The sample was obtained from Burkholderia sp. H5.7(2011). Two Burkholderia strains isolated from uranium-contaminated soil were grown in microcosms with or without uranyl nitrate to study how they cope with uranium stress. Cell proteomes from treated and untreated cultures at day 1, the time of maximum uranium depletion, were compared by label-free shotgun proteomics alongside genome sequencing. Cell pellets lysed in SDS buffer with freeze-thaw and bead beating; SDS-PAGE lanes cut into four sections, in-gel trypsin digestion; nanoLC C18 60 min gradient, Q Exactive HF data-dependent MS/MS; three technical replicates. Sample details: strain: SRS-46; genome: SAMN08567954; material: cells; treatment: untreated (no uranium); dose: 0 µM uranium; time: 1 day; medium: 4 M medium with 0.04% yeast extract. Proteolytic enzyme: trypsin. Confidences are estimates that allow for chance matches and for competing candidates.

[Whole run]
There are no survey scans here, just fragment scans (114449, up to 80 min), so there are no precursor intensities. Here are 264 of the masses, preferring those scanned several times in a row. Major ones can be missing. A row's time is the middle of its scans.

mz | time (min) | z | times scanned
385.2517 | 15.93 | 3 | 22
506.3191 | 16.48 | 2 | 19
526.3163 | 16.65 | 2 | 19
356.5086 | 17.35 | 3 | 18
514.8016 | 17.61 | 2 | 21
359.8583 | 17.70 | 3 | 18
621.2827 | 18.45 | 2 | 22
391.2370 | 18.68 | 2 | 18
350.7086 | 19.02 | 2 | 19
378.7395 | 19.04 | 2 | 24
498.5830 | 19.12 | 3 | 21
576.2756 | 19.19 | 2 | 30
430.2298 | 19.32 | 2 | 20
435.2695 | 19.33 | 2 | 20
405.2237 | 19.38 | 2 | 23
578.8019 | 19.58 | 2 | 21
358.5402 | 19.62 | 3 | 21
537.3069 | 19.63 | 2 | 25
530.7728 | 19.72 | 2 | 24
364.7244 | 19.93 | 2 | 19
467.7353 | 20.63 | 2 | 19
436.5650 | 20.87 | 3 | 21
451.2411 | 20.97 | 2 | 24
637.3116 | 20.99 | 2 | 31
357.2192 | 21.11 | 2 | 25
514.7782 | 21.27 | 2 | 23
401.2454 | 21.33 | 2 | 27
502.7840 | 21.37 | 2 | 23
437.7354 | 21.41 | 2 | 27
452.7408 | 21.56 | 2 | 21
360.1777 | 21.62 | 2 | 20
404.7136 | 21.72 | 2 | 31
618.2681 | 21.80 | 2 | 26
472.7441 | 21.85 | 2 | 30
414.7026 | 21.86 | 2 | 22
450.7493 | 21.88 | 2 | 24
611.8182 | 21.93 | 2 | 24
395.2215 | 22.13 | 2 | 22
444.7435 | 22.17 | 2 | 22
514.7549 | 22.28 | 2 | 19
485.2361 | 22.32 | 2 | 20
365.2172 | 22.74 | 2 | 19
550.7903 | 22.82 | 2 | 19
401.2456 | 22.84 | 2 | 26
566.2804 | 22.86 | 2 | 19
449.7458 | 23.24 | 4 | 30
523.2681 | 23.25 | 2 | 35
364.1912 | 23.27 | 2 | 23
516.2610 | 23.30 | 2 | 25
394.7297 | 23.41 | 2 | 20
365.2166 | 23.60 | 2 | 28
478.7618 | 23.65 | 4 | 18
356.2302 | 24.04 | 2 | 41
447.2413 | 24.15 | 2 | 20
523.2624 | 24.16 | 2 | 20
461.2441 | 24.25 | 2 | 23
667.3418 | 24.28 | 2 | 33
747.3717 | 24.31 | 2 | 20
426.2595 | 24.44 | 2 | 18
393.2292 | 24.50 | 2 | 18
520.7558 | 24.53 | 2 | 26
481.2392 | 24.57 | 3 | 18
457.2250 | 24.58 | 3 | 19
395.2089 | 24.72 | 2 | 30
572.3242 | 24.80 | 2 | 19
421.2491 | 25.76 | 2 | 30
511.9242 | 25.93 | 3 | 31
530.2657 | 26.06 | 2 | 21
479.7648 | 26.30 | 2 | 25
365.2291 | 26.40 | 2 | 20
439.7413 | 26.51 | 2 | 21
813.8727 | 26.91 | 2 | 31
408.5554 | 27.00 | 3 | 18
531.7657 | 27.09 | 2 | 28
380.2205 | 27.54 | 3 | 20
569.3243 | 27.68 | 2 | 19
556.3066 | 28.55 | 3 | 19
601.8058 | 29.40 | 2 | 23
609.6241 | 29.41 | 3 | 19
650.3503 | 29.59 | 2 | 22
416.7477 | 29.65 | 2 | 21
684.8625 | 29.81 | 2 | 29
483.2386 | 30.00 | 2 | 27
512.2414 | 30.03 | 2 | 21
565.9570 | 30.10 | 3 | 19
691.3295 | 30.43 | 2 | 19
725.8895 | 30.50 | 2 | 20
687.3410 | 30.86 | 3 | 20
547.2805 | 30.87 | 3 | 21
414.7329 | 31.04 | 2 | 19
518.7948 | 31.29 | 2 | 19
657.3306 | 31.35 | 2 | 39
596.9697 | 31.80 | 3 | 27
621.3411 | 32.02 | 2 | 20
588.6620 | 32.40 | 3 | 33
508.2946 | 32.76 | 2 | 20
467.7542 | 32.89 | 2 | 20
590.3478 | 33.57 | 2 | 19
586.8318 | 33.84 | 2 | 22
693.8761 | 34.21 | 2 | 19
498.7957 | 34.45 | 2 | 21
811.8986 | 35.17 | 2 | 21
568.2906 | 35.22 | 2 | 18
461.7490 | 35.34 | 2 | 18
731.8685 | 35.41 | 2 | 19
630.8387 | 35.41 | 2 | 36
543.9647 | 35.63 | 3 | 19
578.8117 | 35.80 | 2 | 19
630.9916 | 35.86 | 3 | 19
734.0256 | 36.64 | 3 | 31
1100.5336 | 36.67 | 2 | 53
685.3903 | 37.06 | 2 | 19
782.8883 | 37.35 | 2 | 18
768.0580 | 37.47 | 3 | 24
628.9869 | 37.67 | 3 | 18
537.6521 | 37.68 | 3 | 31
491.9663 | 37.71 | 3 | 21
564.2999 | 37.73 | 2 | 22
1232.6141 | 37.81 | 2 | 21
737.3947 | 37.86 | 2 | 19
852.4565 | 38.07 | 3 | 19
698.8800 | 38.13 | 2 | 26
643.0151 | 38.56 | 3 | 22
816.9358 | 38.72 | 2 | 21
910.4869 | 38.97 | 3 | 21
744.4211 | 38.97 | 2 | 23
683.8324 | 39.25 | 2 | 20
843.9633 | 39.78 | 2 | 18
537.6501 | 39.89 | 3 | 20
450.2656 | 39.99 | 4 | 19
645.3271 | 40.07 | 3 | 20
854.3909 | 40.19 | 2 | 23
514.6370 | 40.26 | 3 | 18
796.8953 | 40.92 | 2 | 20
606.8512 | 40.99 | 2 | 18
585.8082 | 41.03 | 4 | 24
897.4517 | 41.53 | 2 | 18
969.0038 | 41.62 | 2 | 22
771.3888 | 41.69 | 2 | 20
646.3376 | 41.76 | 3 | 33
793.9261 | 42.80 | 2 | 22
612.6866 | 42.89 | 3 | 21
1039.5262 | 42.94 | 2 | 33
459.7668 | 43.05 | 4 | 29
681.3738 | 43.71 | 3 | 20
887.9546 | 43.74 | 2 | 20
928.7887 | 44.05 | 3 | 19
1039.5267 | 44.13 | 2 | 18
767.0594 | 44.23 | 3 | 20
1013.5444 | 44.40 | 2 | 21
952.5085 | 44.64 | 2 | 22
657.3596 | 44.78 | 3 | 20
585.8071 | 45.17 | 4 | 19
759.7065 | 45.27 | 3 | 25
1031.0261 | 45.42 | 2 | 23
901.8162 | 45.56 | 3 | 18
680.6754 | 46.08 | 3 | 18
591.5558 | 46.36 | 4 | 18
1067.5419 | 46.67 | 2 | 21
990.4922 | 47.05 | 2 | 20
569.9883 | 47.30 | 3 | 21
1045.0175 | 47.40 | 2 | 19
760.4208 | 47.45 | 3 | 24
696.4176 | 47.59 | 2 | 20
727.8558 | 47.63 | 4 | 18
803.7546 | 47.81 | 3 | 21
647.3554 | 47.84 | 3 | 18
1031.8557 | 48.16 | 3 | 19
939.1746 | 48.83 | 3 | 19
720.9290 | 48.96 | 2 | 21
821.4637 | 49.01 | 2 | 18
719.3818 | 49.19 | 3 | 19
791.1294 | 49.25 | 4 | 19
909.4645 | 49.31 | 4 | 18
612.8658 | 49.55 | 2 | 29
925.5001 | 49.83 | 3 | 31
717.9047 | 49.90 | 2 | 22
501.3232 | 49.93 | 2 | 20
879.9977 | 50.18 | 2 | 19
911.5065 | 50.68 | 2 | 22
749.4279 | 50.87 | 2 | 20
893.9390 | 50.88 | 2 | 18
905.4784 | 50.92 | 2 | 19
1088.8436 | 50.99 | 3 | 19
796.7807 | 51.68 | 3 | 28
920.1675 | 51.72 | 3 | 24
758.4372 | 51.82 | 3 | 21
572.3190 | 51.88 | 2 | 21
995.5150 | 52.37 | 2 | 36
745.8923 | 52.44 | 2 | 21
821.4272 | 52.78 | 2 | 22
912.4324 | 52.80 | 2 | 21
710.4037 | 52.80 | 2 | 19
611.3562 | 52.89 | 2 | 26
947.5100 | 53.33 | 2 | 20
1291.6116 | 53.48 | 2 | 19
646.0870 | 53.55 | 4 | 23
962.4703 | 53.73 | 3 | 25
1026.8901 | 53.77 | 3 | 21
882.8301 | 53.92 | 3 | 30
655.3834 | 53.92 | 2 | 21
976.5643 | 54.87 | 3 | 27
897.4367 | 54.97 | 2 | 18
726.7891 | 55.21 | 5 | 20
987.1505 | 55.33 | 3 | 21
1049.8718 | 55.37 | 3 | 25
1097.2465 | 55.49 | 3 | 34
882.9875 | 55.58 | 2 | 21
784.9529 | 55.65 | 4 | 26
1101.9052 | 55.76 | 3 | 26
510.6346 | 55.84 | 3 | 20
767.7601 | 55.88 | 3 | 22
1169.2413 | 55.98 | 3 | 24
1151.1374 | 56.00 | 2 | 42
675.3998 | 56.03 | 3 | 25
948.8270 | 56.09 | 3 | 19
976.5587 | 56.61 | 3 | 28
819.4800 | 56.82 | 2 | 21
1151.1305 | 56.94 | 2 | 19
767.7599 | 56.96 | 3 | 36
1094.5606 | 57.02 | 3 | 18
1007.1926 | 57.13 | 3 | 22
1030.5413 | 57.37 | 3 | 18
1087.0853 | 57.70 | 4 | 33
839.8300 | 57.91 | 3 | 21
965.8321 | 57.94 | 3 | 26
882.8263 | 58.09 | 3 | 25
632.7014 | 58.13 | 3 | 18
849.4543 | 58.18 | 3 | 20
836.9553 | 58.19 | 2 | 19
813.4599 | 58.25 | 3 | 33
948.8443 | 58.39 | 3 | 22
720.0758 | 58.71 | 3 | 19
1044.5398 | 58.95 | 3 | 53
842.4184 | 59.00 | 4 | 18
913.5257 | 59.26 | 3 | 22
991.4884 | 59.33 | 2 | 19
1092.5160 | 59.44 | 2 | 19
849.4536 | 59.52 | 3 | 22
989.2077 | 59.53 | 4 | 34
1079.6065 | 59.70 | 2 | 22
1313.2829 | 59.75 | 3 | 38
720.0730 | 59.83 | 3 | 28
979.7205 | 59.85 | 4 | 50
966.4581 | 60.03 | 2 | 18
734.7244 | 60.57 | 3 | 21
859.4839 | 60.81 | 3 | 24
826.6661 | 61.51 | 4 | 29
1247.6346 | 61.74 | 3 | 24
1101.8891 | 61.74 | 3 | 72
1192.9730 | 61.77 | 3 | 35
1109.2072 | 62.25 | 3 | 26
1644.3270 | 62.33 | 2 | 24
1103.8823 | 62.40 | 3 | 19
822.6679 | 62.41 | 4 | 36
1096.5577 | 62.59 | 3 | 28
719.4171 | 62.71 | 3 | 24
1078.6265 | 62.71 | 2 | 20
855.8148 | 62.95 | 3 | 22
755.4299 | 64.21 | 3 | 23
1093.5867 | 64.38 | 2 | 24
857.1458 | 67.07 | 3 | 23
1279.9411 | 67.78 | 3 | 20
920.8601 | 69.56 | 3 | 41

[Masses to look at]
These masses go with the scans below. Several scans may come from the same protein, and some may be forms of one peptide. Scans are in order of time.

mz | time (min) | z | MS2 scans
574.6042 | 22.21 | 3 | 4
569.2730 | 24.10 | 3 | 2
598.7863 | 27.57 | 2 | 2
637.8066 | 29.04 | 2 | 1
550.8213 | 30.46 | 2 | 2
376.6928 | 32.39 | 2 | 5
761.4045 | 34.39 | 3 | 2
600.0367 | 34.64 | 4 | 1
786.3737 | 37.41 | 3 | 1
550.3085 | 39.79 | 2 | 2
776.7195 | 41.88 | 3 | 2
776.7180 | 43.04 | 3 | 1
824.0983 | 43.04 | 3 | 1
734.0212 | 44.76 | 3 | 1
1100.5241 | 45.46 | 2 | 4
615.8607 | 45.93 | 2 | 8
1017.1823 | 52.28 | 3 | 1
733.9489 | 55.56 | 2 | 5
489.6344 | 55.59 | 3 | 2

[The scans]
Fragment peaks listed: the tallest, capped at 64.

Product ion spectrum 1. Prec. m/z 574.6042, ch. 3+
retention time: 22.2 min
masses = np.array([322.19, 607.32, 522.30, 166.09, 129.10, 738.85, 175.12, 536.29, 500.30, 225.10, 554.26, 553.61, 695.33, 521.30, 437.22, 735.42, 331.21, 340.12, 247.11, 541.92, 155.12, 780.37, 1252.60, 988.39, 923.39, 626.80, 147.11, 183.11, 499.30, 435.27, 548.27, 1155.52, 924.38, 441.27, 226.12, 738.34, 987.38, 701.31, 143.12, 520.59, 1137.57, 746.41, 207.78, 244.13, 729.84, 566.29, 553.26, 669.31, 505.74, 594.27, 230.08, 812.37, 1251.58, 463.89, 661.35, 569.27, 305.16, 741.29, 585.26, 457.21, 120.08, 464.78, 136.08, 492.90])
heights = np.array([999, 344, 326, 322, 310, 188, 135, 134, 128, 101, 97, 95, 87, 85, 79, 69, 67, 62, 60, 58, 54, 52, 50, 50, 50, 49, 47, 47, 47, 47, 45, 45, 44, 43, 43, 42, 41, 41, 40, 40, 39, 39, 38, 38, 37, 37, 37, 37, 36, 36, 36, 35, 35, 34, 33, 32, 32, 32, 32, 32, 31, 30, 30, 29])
Labelled peaks:
  120.08 imm. F
  175.12 y1
  183.11 b2-CH4SO
  247.11 b2
  305.16 y2-NH3
  322.19 y2
  340.12 internal SHD
  437.22 y3
  536.29 y4
  607.32 y5
  729.84 y13-NH3++
  735.42 y6
  738.34 y13++
  923.39 b9-CH4SO
  987.38 b9
  988.39 b9 iso1
Match: VM[Oxidation]SHDATNDKAVDFR - secure, 99%
From: Branched chain amino acid ABC transporter substrate-binding protein (WT26_04540, A0A1B4PN51, Burkholderia cepacia)

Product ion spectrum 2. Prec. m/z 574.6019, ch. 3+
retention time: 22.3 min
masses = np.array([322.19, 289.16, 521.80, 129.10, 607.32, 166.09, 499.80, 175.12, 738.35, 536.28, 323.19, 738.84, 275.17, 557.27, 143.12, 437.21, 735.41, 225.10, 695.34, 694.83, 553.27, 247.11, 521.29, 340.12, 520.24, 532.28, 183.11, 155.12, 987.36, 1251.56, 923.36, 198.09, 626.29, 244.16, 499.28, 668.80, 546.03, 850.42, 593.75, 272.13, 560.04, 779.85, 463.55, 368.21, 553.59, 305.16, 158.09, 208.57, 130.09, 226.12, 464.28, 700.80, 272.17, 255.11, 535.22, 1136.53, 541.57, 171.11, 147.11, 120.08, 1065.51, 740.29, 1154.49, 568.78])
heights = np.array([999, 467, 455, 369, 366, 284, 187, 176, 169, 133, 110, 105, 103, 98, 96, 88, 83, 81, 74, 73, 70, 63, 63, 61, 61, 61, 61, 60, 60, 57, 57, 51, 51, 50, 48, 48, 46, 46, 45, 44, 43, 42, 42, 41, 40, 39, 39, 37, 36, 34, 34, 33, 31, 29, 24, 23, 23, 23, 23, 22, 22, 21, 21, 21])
The same precursor as scan 1 and at about the same time. Recurring here: scan 1's b2, y1, y2, y3, y4, y5, y6 and y13++.
Labelled peaks:
  120.08 imm. F
  158.09 y1-NH3
  175.12 y1
  183.11 b2-CH4SO
  247.11 b2
  305.16 y2-NH3
  322.19 y2
  340.12 internal SHD
  368.21 y6++
  437.21 y3
  463.55 y12+++
  536.28 y4
  568.78 y10++
  593.75 b11++
  607.32 y5
  626.29 y11++
  694.83 y12++
  695.34 y12++ iso1
  700.80 b13++
  735.41 y6
  738.35 y13++
  740.29 b7-H2O
  1065.51 y9
Match: VM[Oxidation]SHDATNDKAVDFR - secure, 99%
From: Branched chain amino acid ABC transporter substrate-binding protein (WT26_04540, A0A1B4PN51, Burkholderia cepacia)

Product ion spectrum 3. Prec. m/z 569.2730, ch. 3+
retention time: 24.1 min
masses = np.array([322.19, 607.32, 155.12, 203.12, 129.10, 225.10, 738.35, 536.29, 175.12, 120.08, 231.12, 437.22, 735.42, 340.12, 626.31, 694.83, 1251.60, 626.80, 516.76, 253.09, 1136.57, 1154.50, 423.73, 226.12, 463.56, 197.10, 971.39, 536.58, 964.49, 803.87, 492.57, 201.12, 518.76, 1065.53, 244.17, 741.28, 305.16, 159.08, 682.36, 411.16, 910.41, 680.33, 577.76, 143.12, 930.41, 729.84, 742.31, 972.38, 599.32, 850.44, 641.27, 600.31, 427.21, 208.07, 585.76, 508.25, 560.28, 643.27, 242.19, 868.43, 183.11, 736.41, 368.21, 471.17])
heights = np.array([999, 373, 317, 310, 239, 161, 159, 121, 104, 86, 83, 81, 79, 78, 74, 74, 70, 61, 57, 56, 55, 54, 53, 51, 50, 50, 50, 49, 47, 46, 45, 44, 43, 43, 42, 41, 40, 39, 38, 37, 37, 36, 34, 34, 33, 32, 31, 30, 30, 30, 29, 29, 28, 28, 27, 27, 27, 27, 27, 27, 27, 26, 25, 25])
Compared with scan 2, the neutral mass is about 15.99 Da lighter. Recurring here: that scan's y4, y5, y6, y6++, y9, y12++, y12+++ and y13++. Shifted by that mass, divided by the ion's charge: scan 2's b2 to 231.12, b11++ to 585.76.
Labelled peaks:
  120.08 imm. F
  175.12 y1
  197.10 internal SH-CO
  203.12 a2
  225.10 internal SH
  231.12 b2
  253.09 internal HD
  305.16 y2-NH3
  322.19 y2
  340.12 internal SHD
  368.21 y6++
  411.16 internal SHDA
  437.22 y3
  463.56 y12+++
  471.17 internal MSHD
  492.57 y13+++
  536.29 y4
  560.28 y10-NH3++
  585.76 b11++
  607.32 y5
  626.31 y11++
  641.27 b6
  694.83 y12++
  729.84 y13-NH3++
  735.42 y6
  738.35 y13++
  803.87 y14++
  850.44 y7
  964.49 y8
  971.39 b9
  1065.53 y9
  1136.57 y10
  1251.60 y11
Match: VMSHDATNDKAVDFR - secure, 99%
From: Branched chain amino acid ABC transporter substrate-binding protein (WT26_04540, A0A1B4PN51, Burkholderia cepacia)

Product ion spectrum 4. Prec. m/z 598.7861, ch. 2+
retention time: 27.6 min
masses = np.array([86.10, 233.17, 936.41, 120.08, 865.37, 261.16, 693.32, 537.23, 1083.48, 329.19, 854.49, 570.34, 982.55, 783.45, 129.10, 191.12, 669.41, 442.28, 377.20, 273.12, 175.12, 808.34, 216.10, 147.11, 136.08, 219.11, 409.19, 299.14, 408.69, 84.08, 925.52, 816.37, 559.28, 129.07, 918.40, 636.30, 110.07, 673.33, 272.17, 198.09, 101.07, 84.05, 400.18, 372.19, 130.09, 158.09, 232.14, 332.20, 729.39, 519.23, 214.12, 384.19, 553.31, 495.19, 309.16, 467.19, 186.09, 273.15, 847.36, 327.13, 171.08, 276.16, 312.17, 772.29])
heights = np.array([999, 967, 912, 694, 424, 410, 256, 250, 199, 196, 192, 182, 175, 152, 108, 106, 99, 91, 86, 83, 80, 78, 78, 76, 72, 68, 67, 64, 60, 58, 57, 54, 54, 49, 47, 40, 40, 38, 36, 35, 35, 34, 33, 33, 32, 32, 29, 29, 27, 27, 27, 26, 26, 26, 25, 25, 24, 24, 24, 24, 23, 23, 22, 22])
Labelled peaks:
  84.05 imm. E-H2O
  84.08 imm. K-NH3
  86.10 imm. L/I
  101.07 internal AG-CO
  120.08 imm. F
  129.07 internal AG
  129.10 y1-H2O
  130.09 y1-NH3
  147.11 y1
  191.12 internal FA-CO
  219.11 internal FA
  233.17 a2
  261.16 b2
  276.16 y2
  332.20 b3
  377.20 y3
  519.23 y4-H2O
  537.23 y4
  636.30 y5
  693.32 y6
  847.36 y8-H2O
  865.37 y8
  918.40 y9-H2O
  936.41 y9
  1083.48 y10
Match: IFAGDGVC[Carbamidomethyl]TEK - secure, 99%
From: Branched chain amino acid ABC transporter substrate-binding protein (WT26_04540, A0A1B4PN51, Burkholderia cepacia)
Likely also present: TNGAANVQLPGR/2 at m/z 599.32, with y1 175.12, b2 216.10, y2 232.14, b3 273.12, y3 329.19, y4 442.28, y5 570.34, y6 669.41, y7 783.45, y8 854.49, y9 925.52, y10 982.55

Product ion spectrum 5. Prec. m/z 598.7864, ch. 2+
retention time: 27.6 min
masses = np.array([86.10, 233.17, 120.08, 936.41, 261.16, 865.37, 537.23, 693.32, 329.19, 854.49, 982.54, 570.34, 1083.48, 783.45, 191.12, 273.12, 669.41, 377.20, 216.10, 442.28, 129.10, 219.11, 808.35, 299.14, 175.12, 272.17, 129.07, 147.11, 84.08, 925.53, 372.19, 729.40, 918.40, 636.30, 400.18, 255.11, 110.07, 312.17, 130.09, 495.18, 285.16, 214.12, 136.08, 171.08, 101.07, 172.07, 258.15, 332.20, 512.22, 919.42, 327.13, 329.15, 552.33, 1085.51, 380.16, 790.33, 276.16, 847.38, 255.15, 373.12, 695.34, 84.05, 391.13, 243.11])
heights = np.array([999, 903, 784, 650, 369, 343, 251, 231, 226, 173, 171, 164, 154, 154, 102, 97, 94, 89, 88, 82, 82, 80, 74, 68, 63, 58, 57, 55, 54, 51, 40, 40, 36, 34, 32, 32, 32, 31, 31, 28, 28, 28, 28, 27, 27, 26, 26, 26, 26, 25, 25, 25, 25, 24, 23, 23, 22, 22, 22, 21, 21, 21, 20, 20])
Same precursor as scan 4 and at about the same time. Recurring here: that scan's y2, y3, y4, y5, y6, y8, y9 and y10.
Labelled peaks:
  84.05 imm. E-H2O
  84.08 imm. K-NH3
  86.10 imm. L/I
  101.07 internal AG-CO
  120.08 imm. F
  129.07 internal AG
  129.10 y1-H2O
  130.09 y1-NH3
  147.11 y1
  191.12 internal FA-CO
  219.11 internal FA
  233.17 a2
  258.15 y2-H2O
  261.16 b2
  276.16 y2
  332.20 b3
  377.20 y3
  391.13 internal C[Carbamidomethyl]TE
  537.23 y4
  636.30 y5
  693.32 y6
  808.35 y7
  865.37 y8
  918.40 y9-H2O
  936.41 y9
  1083.48 y10
Match: IFAGDGVC[Carbamidomethyl]TEK - secure, 99%
From: Branched chain amino acid ABC transporter substrate-binding protein (WT26_04540, A0A1B4PN51, Burkholderia cepacia)
Likely also present: TNGAANVQLPGR/2 at m/z 599.32, with y1 175.12, b2 216.10, b3 273.12, y3 329.19, y4 442.28, y5 570.34, y6 669.41, y7 783.45, y8 854.49, y9 925.53, y10 982.54

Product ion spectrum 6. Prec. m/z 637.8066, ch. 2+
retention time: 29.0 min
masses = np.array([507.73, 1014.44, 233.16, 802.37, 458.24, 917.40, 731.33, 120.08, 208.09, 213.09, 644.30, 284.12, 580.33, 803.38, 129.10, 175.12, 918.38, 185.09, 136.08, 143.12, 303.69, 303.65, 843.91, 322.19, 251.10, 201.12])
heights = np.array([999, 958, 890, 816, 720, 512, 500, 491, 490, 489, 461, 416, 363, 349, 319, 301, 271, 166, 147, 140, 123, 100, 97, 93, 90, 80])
Labelled peaks:
  120.08 imm. F
  175.12 y1
  185.09 internal PD-CO
  213.09 internal PD
  233.16 a2
  284.12 internal PDA
  458.24 y4
  507.73 y10++
  644.30 y6
  731.33 y7
  802.37 y8
  917.40 y9
  1014.44 y10
Match: FIPDASGEPGER - secure, 99%
From: 3-methylmercaptopropionyl-CoA dehydrogenase (CO711_05885, A0A103HA93, Burkholderia cepacia)

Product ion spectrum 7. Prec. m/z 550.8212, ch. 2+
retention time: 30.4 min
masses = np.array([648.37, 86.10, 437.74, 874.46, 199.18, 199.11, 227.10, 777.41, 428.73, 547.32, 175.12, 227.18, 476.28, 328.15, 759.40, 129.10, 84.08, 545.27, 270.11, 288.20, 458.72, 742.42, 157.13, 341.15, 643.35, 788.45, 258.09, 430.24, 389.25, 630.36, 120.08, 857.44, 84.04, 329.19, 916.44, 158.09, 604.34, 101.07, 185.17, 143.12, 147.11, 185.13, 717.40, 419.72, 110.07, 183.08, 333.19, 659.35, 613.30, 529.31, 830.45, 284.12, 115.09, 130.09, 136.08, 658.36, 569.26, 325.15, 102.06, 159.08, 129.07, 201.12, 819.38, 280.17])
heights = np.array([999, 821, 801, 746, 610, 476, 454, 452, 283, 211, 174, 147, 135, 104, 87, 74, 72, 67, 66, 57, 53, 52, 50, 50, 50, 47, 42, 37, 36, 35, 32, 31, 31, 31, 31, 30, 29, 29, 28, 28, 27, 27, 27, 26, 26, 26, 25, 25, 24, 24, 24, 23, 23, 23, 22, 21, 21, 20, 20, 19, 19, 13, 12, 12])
Labelled peaks:
  84.04 imm. E-H2O
  86.10 imm. L/I
  102.06 imm. E
  158.09 y1-NH3
  159.08 internal AS
  175.12 y1
  199.11 internal PE-CO
  199.18 a2
  227.10 internal PE
  227.18 b2
  288.20 y2
  328.15 internal PET
  389.25 y3
  428.73 y8-H2O++
  437.74 y8++
  476.28 y4
  529.31 y5-H2O
  547.32 y5
  630.36 y6-H2O
  648.37 y6
  759.40 y7-H2O
  777.41 y7
  857.44 y8-NH3
  874.46 y8
Match: LLPETASTIR - secure, 99%
From: 3-methylmercaptopropionyl-CoA dehydrogenase (CO711_05885, A0A103HA93, Burkholderia cepacia)

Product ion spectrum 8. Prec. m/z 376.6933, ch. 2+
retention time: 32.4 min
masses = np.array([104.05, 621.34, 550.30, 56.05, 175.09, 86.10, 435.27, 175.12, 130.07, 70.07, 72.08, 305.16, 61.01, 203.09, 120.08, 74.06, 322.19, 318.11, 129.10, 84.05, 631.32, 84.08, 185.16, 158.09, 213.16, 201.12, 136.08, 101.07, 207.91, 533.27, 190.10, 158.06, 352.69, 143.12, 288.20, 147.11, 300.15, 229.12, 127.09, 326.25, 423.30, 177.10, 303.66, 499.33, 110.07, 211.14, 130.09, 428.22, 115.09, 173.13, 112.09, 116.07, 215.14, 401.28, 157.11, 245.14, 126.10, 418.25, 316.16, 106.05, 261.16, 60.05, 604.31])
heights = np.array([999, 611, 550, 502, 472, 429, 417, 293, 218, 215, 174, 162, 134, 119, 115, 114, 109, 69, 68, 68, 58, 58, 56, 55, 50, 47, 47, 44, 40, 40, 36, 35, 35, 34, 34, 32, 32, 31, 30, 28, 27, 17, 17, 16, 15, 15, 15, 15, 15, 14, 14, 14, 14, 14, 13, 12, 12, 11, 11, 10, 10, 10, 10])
Labelled peaks:
  84.08 imm. K-NH3
  104.05 imm. M
  120.08 imm. F
  129.10 y1-H2O
  130.09 y1-NH3
  147.11 y1
  175.09 a2
  203.09 b2
  418.25 y4-H2O
  533.27 y6-NH3
  550.30 y6
  604.31 y7-NH3
  621.34 y7
Match: MAGGAAFK - outside chance, 25%
From: Branched chain amino acid ABC transporter substrate-binding protein (WT26_04540, A0A1B4PN51, Burkholderia cepacia), if the peptide is right

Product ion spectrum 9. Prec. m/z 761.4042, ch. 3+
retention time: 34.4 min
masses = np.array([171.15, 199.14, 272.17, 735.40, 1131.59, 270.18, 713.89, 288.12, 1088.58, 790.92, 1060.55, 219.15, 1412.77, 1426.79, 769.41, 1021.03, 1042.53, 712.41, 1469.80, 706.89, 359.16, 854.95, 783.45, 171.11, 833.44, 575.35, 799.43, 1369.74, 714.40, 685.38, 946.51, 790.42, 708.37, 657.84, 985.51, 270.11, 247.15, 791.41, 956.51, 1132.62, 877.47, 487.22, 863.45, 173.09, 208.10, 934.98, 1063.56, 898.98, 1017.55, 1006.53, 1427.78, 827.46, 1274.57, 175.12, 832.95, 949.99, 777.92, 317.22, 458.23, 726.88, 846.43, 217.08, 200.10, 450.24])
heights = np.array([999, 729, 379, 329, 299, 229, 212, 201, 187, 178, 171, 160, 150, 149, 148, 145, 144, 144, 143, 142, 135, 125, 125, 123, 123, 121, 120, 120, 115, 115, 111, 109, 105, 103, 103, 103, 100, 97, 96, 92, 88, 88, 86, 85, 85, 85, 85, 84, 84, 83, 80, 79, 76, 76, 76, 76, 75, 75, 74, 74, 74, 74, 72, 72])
Labelled peaks:
  171.11 internal VA
  171.15 a2
  173.09 internal AT
  199.14 b2
  200.10 internal AQ
  217.08 internal TD
  270.11 internal ATD-H2O
  270.18 b3
  288.12 internal ATD
  317.22 y3
  359.16 internal ATDA
  575.35 y5
  706.89 y13++
  712.41 y6
  726.88 y14-NH3++
  735.40 y14++
  783.45 y7
  790.42 y15-H2O++
  790.92 y15-NH3++
  799.43 y15++
  854.95 y16-NH3++
  863.45 y16++
  898.98 y17++
  946.51 y8
  1042.53 y20++
  1060.55 y9
  1131.59 y10
  1412.77 y13
  1469.80 y14
Match: VVATDAQQGPALANYAHSK[Carbamyl]GIK - probable, 85%
From: Branched chain amino acid ABC transporter substrate-binding protein (WT26_04540, A0A1B4PN51, Burkholderia cepacia)

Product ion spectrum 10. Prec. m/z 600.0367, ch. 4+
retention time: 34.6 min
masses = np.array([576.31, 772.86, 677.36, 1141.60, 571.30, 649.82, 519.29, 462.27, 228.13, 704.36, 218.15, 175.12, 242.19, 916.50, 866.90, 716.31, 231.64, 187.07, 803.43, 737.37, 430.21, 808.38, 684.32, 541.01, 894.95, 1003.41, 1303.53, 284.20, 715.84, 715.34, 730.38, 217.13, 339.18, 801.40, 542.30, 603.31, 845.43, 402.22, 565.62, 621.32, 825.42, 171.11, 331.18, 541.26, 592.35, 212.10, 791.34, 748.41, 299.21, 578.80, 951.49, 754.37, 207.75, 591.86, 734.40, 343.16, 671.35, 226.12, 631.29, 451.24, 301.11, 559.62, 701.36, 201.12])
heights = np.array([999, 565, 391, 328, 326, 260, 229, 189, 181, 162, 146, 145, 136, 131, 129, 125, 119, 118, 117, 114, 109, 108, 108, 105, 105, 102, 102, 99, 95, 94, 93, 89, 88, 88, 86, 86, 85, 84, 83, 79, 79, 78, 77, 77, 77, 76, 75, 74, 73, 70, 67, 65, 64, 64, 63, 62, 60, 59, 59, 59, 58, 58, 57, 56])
Labelled peaks: none made
Match: no peptide assigned

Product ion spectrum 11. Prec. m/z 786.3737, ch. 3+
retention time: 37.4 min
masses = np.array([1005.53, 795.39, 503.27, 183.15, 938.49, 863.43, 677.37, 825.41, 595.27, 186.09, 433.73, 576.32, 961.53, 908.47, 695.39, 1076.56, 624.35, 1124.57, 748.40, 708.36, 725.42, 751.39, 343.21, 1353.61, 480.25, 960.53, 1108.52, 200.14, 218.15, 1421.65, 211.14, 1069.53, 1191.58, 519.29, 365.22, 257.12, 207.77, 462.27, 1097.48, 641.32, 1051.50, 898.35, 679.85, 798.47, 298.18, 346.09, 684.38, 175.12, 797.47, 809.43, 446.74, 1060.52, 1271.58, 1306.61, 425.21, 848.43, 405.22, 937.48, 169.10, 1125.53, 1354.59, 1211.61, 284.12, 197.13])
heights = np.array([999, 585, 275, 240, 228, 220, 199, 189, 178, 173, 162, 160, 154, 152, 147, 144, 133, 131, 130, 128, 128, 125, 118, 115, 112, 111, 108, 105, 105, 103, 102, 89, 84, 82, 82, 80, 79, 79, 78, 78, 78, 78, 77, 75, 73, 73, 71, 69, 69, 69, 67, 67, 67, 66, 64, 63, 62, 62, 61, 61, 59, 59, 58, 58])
Labelled peaks:
  200.14 y2-H2O
  218.15 y2
  284.12 internal PDA
  365.22 y3
  462.27 y4
  519.29 y5
  576.32 y6
  677.37 y7
  748.40 y8
  825.41 b8
  863.43 y9
  938.49 b9
  1051.50 y11
  1108.52 y12
  1271.58 y13
Match: IKGENPDAIM[Oxidation]YGGMDATGGPFAK at M+1 - secure, 98%
From: Branched chain amino acid ABC transporter substrate-binding protein (WT26_04540, A0A1B4PN51, Burkholderia cepacia)

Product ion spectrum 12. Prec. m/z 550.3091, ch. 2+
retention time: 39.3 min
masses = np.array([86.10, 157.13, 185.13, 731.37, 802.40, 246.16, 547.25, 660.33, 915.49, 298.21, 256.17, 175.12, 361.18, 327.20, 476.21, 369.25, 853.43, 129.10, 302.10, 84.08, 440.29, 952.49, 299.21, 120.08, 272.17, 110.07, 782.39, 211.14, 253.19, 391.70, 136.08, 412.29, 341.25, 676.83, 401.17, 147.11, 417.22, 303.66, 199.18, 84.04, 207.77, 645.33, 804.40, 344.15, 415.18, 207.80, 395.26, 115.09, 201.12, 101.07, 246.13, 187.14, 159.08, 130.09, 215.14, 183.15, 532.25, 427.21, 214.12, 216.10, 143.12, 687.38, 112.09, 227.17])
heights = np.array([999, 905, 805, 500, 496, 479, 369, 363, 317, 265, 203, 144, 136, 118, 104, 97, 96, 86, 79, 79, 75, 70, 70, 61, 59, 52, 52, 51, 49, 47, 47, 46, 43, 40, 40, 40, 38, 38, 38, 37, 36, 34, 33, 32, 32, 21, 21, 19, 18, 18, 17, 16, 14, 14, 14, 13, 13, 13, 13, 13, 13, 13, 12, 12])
Labelled peaks:
  86.10 imm. L/I
  112.09 imm. R-NH3
  157.13 a2
  175.12 y1
  185.13 b2
  199.18 internal IL-CO
  227.17 internal IL
  246.16 y2
  256.17 internal LAA
  298.21 b3
  302.10 internal ADD
  327.20 internal AALA
  341.25 a4
  361.18 y3
  369.25 b4
  412.29 a5
  415.18 internal LADD
  440.29 b5
  476.21 y4
  547.25 y5
  660.33 y6
  731.37 y7
  802.40 y8
  915.49 y9
Match: AILAALADDAR - secure, 99%
From: AsnC family transcriptional regulator (lrpC_3, A0AAE8NH76, Burkholderia cepacia)
Likely also present: ALIDDAVVAHIDNQR/3 at m/z 550.63, with y3 417.22, y4 532.25, y5 645.33, y6 782.39, y7 853.43, y8 952.49

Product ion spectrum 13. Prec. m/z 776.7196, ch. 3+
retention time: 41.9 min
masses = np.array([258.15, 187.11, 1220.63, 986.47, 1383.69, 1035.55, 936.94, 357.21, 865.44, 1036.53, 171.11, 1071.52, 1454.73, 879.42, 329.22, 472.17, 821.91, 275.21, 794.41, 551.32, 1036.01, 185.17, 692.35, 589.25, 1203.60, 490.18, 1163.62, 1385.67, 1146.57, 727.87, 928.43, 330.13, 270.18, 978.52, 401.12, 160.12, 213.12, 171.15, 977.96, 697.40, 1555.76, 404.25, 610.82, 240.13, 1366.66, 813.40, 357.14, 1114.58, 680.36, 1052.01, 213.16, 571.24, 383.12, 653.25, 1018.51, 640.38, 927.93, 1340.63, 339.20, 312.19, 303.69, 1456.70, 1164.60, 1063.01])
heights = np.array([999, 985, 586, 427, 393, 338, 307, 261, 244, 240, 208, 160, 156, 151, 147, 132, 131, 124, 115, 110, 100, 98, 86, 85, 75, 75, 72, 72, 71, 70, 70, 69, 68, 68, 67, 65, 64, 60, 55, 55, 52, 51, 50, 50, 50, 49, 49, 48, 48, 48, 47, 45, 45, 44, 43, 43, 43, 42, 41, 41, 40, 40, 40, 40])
Labelled peaks:
  171.11 internal VA
  187.11 b2
  240.13 b3-H2O
  258.15 b3
  270.18 internal VAV
  275.21 y2
  329.22 a4
  330.13 internal VDD
  339.20 b4-H2O
  357.21 b4
  404.25 y3
  551.32 y4
  610.82 y11++
  680.36 y5
  692.35 y12++
  727.87 y13++
  794.41 y6
  813.40 y15-NH3++
  821.91 y15++
  865.44 y7
  879.42 y16++
  927.93 y17-H2O++
  928.43 y17-H2O++ iso1
  936.94 y17++
  977.96 y18-NH3++
  978.52 y8
  986.47 y18++
  1035.55 y9
  1036.01 y19++
  1063.01 y20-NH3++
  1071.52 y20++
  1146.57 y10-NH3
  1163.62 y10
  1203.60 y11-NH3
  1220.63 y11
  1366.66 y12-NH3
  1383.69 y12
  1454.73 y13
Match: SVAVVDDSTAYGQGLANEFEKK - secure, 99%
From: Branched chain amino acid ABC transporter substrate-binding protein (WT26_04540, A0A1B4PN51, Burkholderia cepacia)

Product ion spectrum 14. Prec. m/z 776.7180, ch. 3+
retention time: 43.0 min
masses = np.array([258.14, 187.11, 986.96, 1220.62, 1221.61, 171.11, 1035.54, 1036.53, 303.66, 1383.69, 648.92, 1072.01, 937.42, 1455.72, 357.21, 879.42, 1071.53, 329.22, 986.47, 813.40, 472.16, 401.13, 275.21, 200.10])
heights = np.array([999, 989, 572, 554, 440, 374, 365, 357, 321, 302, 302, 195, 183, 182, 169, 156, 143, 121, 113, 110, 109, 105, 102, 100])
The same precursor as scan 13. Recurring here: scan 13's b4, y2, y9, y11, y12, y16++, y18++ and y20++.
Labelled peaks:
  171.11 internal VA
  187.11 b2
  258.14 b3
  275.21 y2
  329.22 a4
  357.21 b4
  813.40 y15-NH3++
  879.42 y16++
  986.47 y18++
  1035.54 y9
  1071.53 y20++
  1220.62 y11
  1383.69 y12
Match: SVAVVDDSTAYGQGLANEFEKK - probable, 90%
From: Branched chain amino acid ABC transporter substrate-binding protein (WT26_04540, A0A1B4PN51, Burkholderia cepacia)

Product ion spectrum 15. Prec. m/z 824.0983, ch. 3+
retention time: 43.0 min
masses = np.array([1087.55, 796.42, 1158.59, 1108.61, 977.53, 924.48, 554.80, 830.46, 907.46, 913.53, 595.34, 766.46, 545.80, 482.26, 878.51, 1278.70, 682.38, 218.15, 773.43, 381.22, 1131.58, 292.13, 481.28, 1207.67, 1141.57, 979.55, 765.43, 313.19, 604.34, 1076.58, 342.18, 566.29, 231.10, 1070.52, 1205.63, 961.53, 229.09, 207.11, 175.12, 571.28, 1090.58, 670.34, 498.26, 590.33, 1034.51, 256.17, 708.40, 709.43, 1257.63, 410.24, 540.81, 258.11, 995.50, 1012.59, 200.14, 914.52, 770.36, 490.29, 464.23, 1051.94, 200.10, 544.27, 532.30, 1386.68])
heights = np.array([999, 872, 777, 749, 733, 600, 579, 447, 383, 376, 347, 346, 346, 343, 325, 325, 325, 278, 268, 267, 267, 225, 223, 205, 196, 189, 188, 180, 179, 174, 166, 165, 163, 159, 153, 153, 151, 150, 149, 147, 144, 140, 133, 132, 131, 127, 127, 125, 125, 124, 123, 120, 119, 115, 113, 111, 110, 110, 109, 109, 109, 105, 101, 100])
Labelled peaks:
  200.14 y2-H2O
  218.15 y2
  381.22 y3
  482.26 y4
  544.27 y9++
  571.28 y10-NH3++
  595.34 y5
  682.38 y6
  796.42 y7
  907.46 y8-NH3
  924.48 y8
  1070.52 y9-NH3
  1087.55 y9
  1141.57 y10-NH3
  1158.59 y10
  1257.63 y11
  1386.68 y12
Match: LGVGM[Carbamidomethyl]QGLGLTEVAYQNSLTYAK - outside chance, 20%; else [Carbamidomethyl]-LGVGMQGLGLTEVAYQNSLTYAK - outside chance, 20%; else LGVGMQGLGLTE[Carbamidomethyl]VAYQNSLTYAK - outside chance, 15%
From: 3-methylmercaptopropionyl-CoA dehydrogenase (CO711_05885, A0A103HA93, Burkholderia cepacia), if the peptide is right

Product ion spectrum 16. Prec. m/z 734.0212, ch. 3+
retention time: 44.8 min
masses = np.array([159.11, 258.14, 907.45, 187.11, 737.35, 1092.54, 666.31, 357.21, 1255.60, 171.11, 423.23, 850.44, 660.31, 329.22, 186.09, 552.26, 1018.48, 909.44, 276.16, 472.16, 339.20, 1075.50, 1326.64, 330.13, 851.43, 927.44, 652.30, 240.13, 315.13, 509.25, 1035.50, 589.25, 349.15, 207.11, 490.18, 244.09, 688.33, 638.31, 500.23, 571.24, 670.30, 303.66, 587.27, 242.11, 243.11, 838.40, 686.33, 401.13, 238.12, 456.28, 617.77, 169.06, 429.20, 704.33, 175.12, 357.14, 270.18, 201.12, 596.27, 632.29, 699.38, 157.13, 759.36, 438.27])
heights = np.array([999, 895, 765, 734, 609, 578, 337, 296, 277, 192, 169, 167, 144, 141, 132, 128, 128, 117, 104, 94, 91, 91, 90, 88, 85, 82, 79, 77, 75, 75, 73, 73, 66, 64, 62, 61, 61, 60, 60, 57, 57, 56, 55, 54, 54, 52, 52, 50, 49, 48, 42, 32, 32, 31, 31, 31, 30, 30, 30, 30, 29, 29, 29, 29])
Against scan 14, this peptide measures about 128.09 Da lighter. Shared peaks include that scan's b2, b3 and b4. Moved by the same mass: that scan's y9 to 907.45 (y8 here), y11 to 1092.54 (y10 here), y12 to 1255.60 (y11 here).
Labelled peaks:
  159.11 a2
  171.11 internal VA
  186.09 internal GQ
  187.11 b2
  240.13 b3-H2O
  243.11 internal GQG
  244.09 internal NE
  258.14 b3
  270.18 internal VAV
  276.16 y2
  315.13 internal ANE
  329.22 a4
  339.20 b4-H2O
  349.15 internal YGQ
  357.21 b4
  423.23 y3
  429.20 internal VVDD
  438.27 b5-H2O
  456.28 b5
  509.25 y9-H2O++
  552.26 y4
  666.31 y5
  686.33 b7
  737.35 y6
  850.44 y7
  907.45 y8
  927.44 b10-H2O
  1018.48 y9-NH3
  1075.50 y10-NH3
  1092.54 y10
  1255.60 y11
  1326.64 y12
Match: SVAVVDDSTAYGQGLANEFEK - secure, 99%
From: Branched chain amino acid ABC transporter substrate-binding protein (WT26_04540, A0A1B4PN51, Burkholderia cepacia)

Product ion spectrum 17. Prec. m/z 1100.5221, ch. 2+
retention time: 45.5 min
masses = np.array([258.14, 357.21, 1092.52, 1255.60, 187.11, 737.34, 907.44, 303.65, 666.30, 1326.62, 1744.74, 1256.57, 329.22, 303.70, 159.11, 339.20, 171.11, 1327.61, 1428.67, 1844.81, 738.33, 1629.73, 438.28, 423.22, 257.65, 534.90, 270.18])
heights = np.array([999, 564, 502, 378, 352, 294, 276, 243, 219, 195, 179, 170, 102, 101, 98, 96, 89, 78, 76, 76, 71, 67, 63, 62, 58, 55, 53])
The same neutral mass as scan 16, at another charge. Shared peaks include scan 16's b4, y3, y5, y6, y8, y10, y11 and y12.
Labelled peaks:
  159.11 a2
  171.11 internal VA
  187.11 b2
  258.14 b3
  270.18 internal VAV
  329.22 a4
  339.20 b4-H2O
  357.21 b4
  423.22 y3
  666.30 y5
  737.34 y6
  907.44 y8
  1092.52 y10
  1255.60 y11
  1326.62 y12
  1629.73 y15
  1744.74 y16
Match: SVAVVDDSTAYGQGLANEFEK - secure, 99%
From: Branched chain amino acid ABC transporter substrate-binding protein (WT26_04540, A0A1B4PN51, Burkholderia cepacia)

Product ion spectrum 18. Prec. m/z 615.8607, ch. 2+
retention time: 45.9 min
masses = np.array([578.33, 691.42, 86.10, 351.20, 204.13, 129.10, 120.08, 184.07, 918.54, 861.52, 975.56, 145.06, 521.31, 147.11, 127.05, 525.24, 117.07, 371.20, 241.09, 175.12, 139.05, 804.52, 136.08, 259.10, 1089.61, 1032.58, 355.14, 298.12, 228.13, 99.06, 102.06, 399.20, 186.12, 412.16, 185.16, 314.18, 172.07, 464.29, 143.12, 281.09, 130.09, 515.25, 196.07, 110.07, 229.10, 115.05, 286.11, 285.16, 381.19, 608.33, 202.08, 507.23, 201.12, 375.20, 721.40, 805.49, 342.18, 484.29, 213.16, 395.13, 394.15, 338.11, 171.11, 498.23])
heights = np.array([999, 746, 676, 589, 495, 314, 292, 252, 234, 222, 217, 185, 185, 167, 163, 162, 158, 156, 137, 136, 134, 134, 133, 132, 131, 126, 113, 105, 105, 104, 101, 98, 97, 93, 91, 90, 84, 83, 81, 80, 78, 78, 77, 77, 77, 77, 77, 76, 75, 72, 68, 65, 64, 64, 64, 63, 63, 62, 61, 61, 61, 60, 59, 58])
Labelled peaks: none made
Match: none found

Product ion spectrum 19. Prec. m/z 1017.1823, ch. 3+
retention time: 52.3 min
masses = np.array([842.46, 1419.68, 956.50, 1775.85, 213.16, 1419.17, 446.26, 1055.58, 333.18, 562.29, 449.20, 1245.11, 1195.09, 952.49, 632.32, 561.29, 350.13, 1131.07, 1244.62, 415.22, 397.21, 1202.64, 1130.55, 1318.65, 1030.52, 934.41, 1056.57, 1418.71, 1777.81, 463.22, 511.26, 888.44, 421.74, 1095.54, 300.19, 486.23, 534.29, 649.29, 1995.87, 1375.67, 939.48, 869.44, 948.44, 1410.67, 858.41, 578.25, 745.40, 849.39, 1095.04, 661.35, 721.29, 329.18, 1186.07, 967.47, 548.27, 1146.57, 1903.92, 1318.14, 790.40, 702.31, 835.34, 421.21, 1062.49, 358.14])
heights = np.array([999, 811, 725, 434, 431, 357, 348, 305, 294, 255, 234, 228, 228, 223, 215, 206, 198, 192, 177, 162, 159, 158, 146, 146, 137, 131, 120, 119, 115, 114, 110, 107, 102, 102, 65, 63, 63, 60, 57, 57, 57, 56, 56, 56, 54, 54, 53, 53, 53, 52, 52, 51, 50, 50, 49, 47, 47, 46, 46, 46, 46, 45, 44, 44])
Labelled peaks:
  213.16 b2
  300.19 b3
  333.18 y3
  350.13 internal SDF
  397.21 b4-H2O
  415.22 b4
  421.74 y8++
  446.26 y4
  449.20 internal VSDF
  534.29 a5
  561.29 y5
  562.29 b5
  632.32 y6
  661.35 b6
  745.40 y7
  790.40 b7
  842.46 y8
  888.44 y16++
  939.48 y9-NH3
  952.49 y17++
  956.50 y9
  1030.52 y19++
  1095.04 y20++
  1095.54 b20-H2O++
  1130.55 y21++
  1146.57 b11
  1186.07 y22-H2O++
  1195.09 y22++
  1244.62 y23++
  1245.11 b23++
  1318.14 y24++
  1375.67 y25++
  1410.67 y26-NH3++
  1419.17 y26++
  1419.68 y26++ iso1
  1775.85 y16
  1903.92 y17
Match: LVSDFVEAEGVKPEM[Oxidation]GEFINPLADIGEK - secure, 99%
From: a variant or close relative of 3-methylmercaptopropionyl-CoA dehydrogenase (CO711_05885, A0A103HA93, Burkholderia cepacia)

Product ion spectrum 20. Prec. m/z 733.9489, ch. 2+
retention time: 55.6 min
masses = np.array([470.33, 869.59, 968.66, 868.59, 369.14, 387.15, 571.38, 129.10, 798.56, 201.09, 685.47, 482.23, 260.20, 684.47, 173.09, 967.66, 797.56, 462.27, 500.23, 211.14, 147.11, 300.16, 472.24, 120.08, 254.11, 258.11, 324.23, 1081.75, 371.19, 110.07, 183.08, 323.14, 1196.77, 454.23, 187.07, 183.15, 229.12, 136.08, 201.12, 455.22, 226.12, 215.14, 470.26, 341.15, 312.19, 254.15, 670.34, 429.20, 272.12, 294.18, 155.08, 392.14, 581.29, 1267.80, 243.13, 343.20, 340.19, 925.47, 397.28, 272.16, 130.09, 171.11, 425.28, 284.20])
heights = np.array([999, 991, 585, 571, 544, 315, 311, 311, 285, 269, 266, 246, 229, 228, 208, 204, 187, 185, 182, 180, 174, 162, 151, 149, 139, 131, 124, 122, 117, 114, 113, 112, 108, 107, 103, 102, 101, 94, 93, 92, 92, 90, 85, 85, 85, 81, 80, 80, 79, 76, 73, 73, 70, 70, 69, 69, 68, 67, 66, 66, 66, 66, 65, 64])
Labelled peaks:
  129.10 y1-H2O
  130.09 y1-NH3
  147.11 y1
  171.11 internal VA
  173.09 a2
  183.08 b2-H2O
  183.15 internal PI-CO
  187.07 internal AD
  201.09 b2
  201.12 internal DL-CO
  211.14 internal PI
  215.14 internal LT
  229.12 internal DL
  254.11 b3-H2O
  258.11 internal AAD
  260.20 y2
  272.12 b3
  284.20 internal LVA
  294.18 internal LTP-H2O
  300.16 internal ADL
  312.19 internal LTP
  324.23 internal PII
  369.14 b4-H2O
  371.19 internal AADL
  387.15 b4
  397.28 internal LVAL
  425.28 internal LLTP
  470.33 y4
  472.24 a5
  482.23 b5-H2O
  500.23 b5
  571.38 y5
  581.29 b6-H2O
  670.34 b7
  684.47 y6
  797.56 y7
  868.59 y8
  967.66 y9
Match: EAADLVALLTPIIK - secure, 99%
From: 3-methylmercaptopropionyl-CoA dehydrogenase (CO711_05885, A0A103HA93, Burkholderia cepacia)

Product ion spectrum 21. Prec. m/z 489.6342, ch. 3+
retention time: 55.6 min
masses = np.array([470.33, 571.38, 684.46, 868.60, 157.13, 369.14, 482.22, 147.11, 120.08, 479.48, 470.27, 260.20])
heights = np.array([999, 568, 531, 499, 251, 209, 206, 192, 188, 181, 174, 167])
The same neutral mass as scan 20, in a different charge state and at about the same time. Recurring here: that scan's y1, y2, y4, y5 and y6.
Labelled peaks:
  147.11 y1
  260.20 y2
  369.14 b4-H2O
  470.33 y4
  482.22 b5-H2O
  571.38 y5
  684.46 y6
Match: EAADLVALLTPIIK - probable, 90%
From: 3-methylmercaptopropionyl-CoA dehydrogenase (CO711_05885, A0A103HA93, Burkholderia cepacia)

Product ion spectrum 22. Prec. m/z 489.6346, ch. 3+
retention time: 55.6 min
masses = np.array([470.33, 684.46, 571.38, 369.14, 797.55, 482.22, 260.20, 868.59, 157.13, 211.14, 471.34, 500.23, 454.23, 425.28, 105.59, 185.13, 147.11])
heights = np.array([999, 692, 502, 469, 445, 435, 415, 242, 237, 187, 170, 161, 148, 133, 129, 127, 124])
Same precursor as scan 21 and at about the same time. Shared peaks include that scan's y1, y2, y4, y5 and y6.
Labelled peaks:
  147.11 y1
  157.13 internal AL-CO
  185.13 internal AL
  211.14 internal PI
  260.20 y2
  369.14 b4-H2O
  425.28 internal LLTP
  470.33 y4
  482.22 b5-H2O
  500.23 b5
  571.38 y5
  684.46 y6
  797.55 y7
  868.59 y8
Match: EAADLVALLTPIIK - secure, 99%
From: 3-methylmercaptopropionyl-CoA dehydrogenase (CO711_05885, A0A103HA93, Burkholderia cepacia)

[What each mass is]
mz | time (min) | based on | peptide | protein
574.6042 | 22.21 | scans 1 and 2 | VM[Oxidation]SHDATNDKAVDFR | Branched chain amino acid ABC transporter substrate-binding protein (A0A1B4PN51)
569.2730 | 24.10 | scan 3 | VMSHDATNDKAVDFR | Branched chain amino acid ABC transporter substrate-binding protein (A0A1B4PN51)
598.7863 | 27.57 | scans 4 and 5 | IFAGDGVC[Carbamidomethyl]TEK | Branched chain amino acid ABC transporter substrate-binding protein (A0A1B4PN51)
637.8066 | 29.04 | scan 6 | FIPDASGEPGER | 3-methylmercaptopropionyl-CoA dehydrogenase (A0A103HA93)
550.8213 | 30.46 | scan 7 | LLPETASTIR | 3-methylmercaptopropionyl-CoA dehydrogenase (A0A103HA93)
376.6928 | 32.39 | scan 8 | MAGGAAFK (only a guess) | Branched chain amino acid ABC transporter substrate-binding protein (A0A1B4PN51), if the peptide is right
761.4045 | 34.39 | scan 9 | VVATDAQQGPALANYAHSK[Carbamyl]GIK | Branched chain amino acid ABC transporter substrate-binding protein (A0A1B4PN51)
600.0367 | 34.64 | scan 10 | unlabelled | -
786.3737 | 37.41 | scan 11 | IKGENPDAIM[Oxidation]YGGMDATGGPFAK at M+1 | Branched chain amino acid ABC transporter substrate-binding protein (A0A1B4PN51)
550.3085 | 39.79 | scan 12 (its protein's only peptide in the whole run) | AILAALADDAR | AsnC family transcriptional regulator (A0AAE8NH76) (rests on one peptide)
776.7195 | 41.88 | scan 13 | SVAVVDDSTAYGQGLANEFEKK | Branched chain amino acid ABC transporter substrate-binding protein (A0A1B4PN51)
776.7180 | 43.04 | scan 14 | SVAVVDDSTAYGQGLANEFEKK | Branched chain amino acid ABC transporter substrate-binding protein (A0A1B4PN51)
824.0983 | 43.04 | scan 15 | LGVGM[Carbamidomethyl]QGLGLTEVAYQNSLTYAK (only a guess) | 3-methylmercaptopropionyl-CoA dehydrogenase (A0A103HA93), if the peptide is right
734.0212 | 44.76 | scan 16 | SVAVVDDSTAYGQGLANEFEK | Branched chain amino acid ABC transporter substrate-binding protein (A0A1B4PN51)
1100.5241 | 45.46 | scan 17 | SVAVVDDSTAYGQGLANEFEK | Branched chain amino acid ABC transporter substrate-binding protein (A0A1B4PN51)
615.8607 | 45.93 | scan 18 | unlabelled | -
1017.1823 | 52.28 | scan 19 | LVSDFVEAEGVKPEM[Oxidation]GEFINPLADIGEK | a variant or close relative of 3-methylmercaptopropionyl-CoA dehydrogenase (A0A103HA93)
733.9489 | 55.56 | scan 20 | EAADLVALLTPIIK | 3-methylmercaptopropionyl-CoA dehydrogenase (A0A103HA93)
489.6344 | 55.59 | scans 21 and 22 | EAADLVALLTPIIK | 3-methylmercaptopropionyl-CoA dehydrogenase (A0A103HA93)

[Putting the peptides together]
- Scans 1, 2, 3, 4, 5, 9, 11, 13, 14, 16 and 17: 6 peptides of Branched chain amino acid ABC transporter substrate-binding protein (WT26_04540, A0A1B4PN51, Burkholderia cepacia). These scans cover residues 148-191, 199-213, 219-241 and 252-262 of its 380 residues. Scan 8 may belong here too.
- Scans 6, 7, 19, 20, 21 and 22: 4 peptides of 3-methylmercaptopropionyl-CoA dehydrogenase (CO711_05885, A0A103HA93, Burkholderia cepacia) or of its close relatives. Scan 15 may belong here too.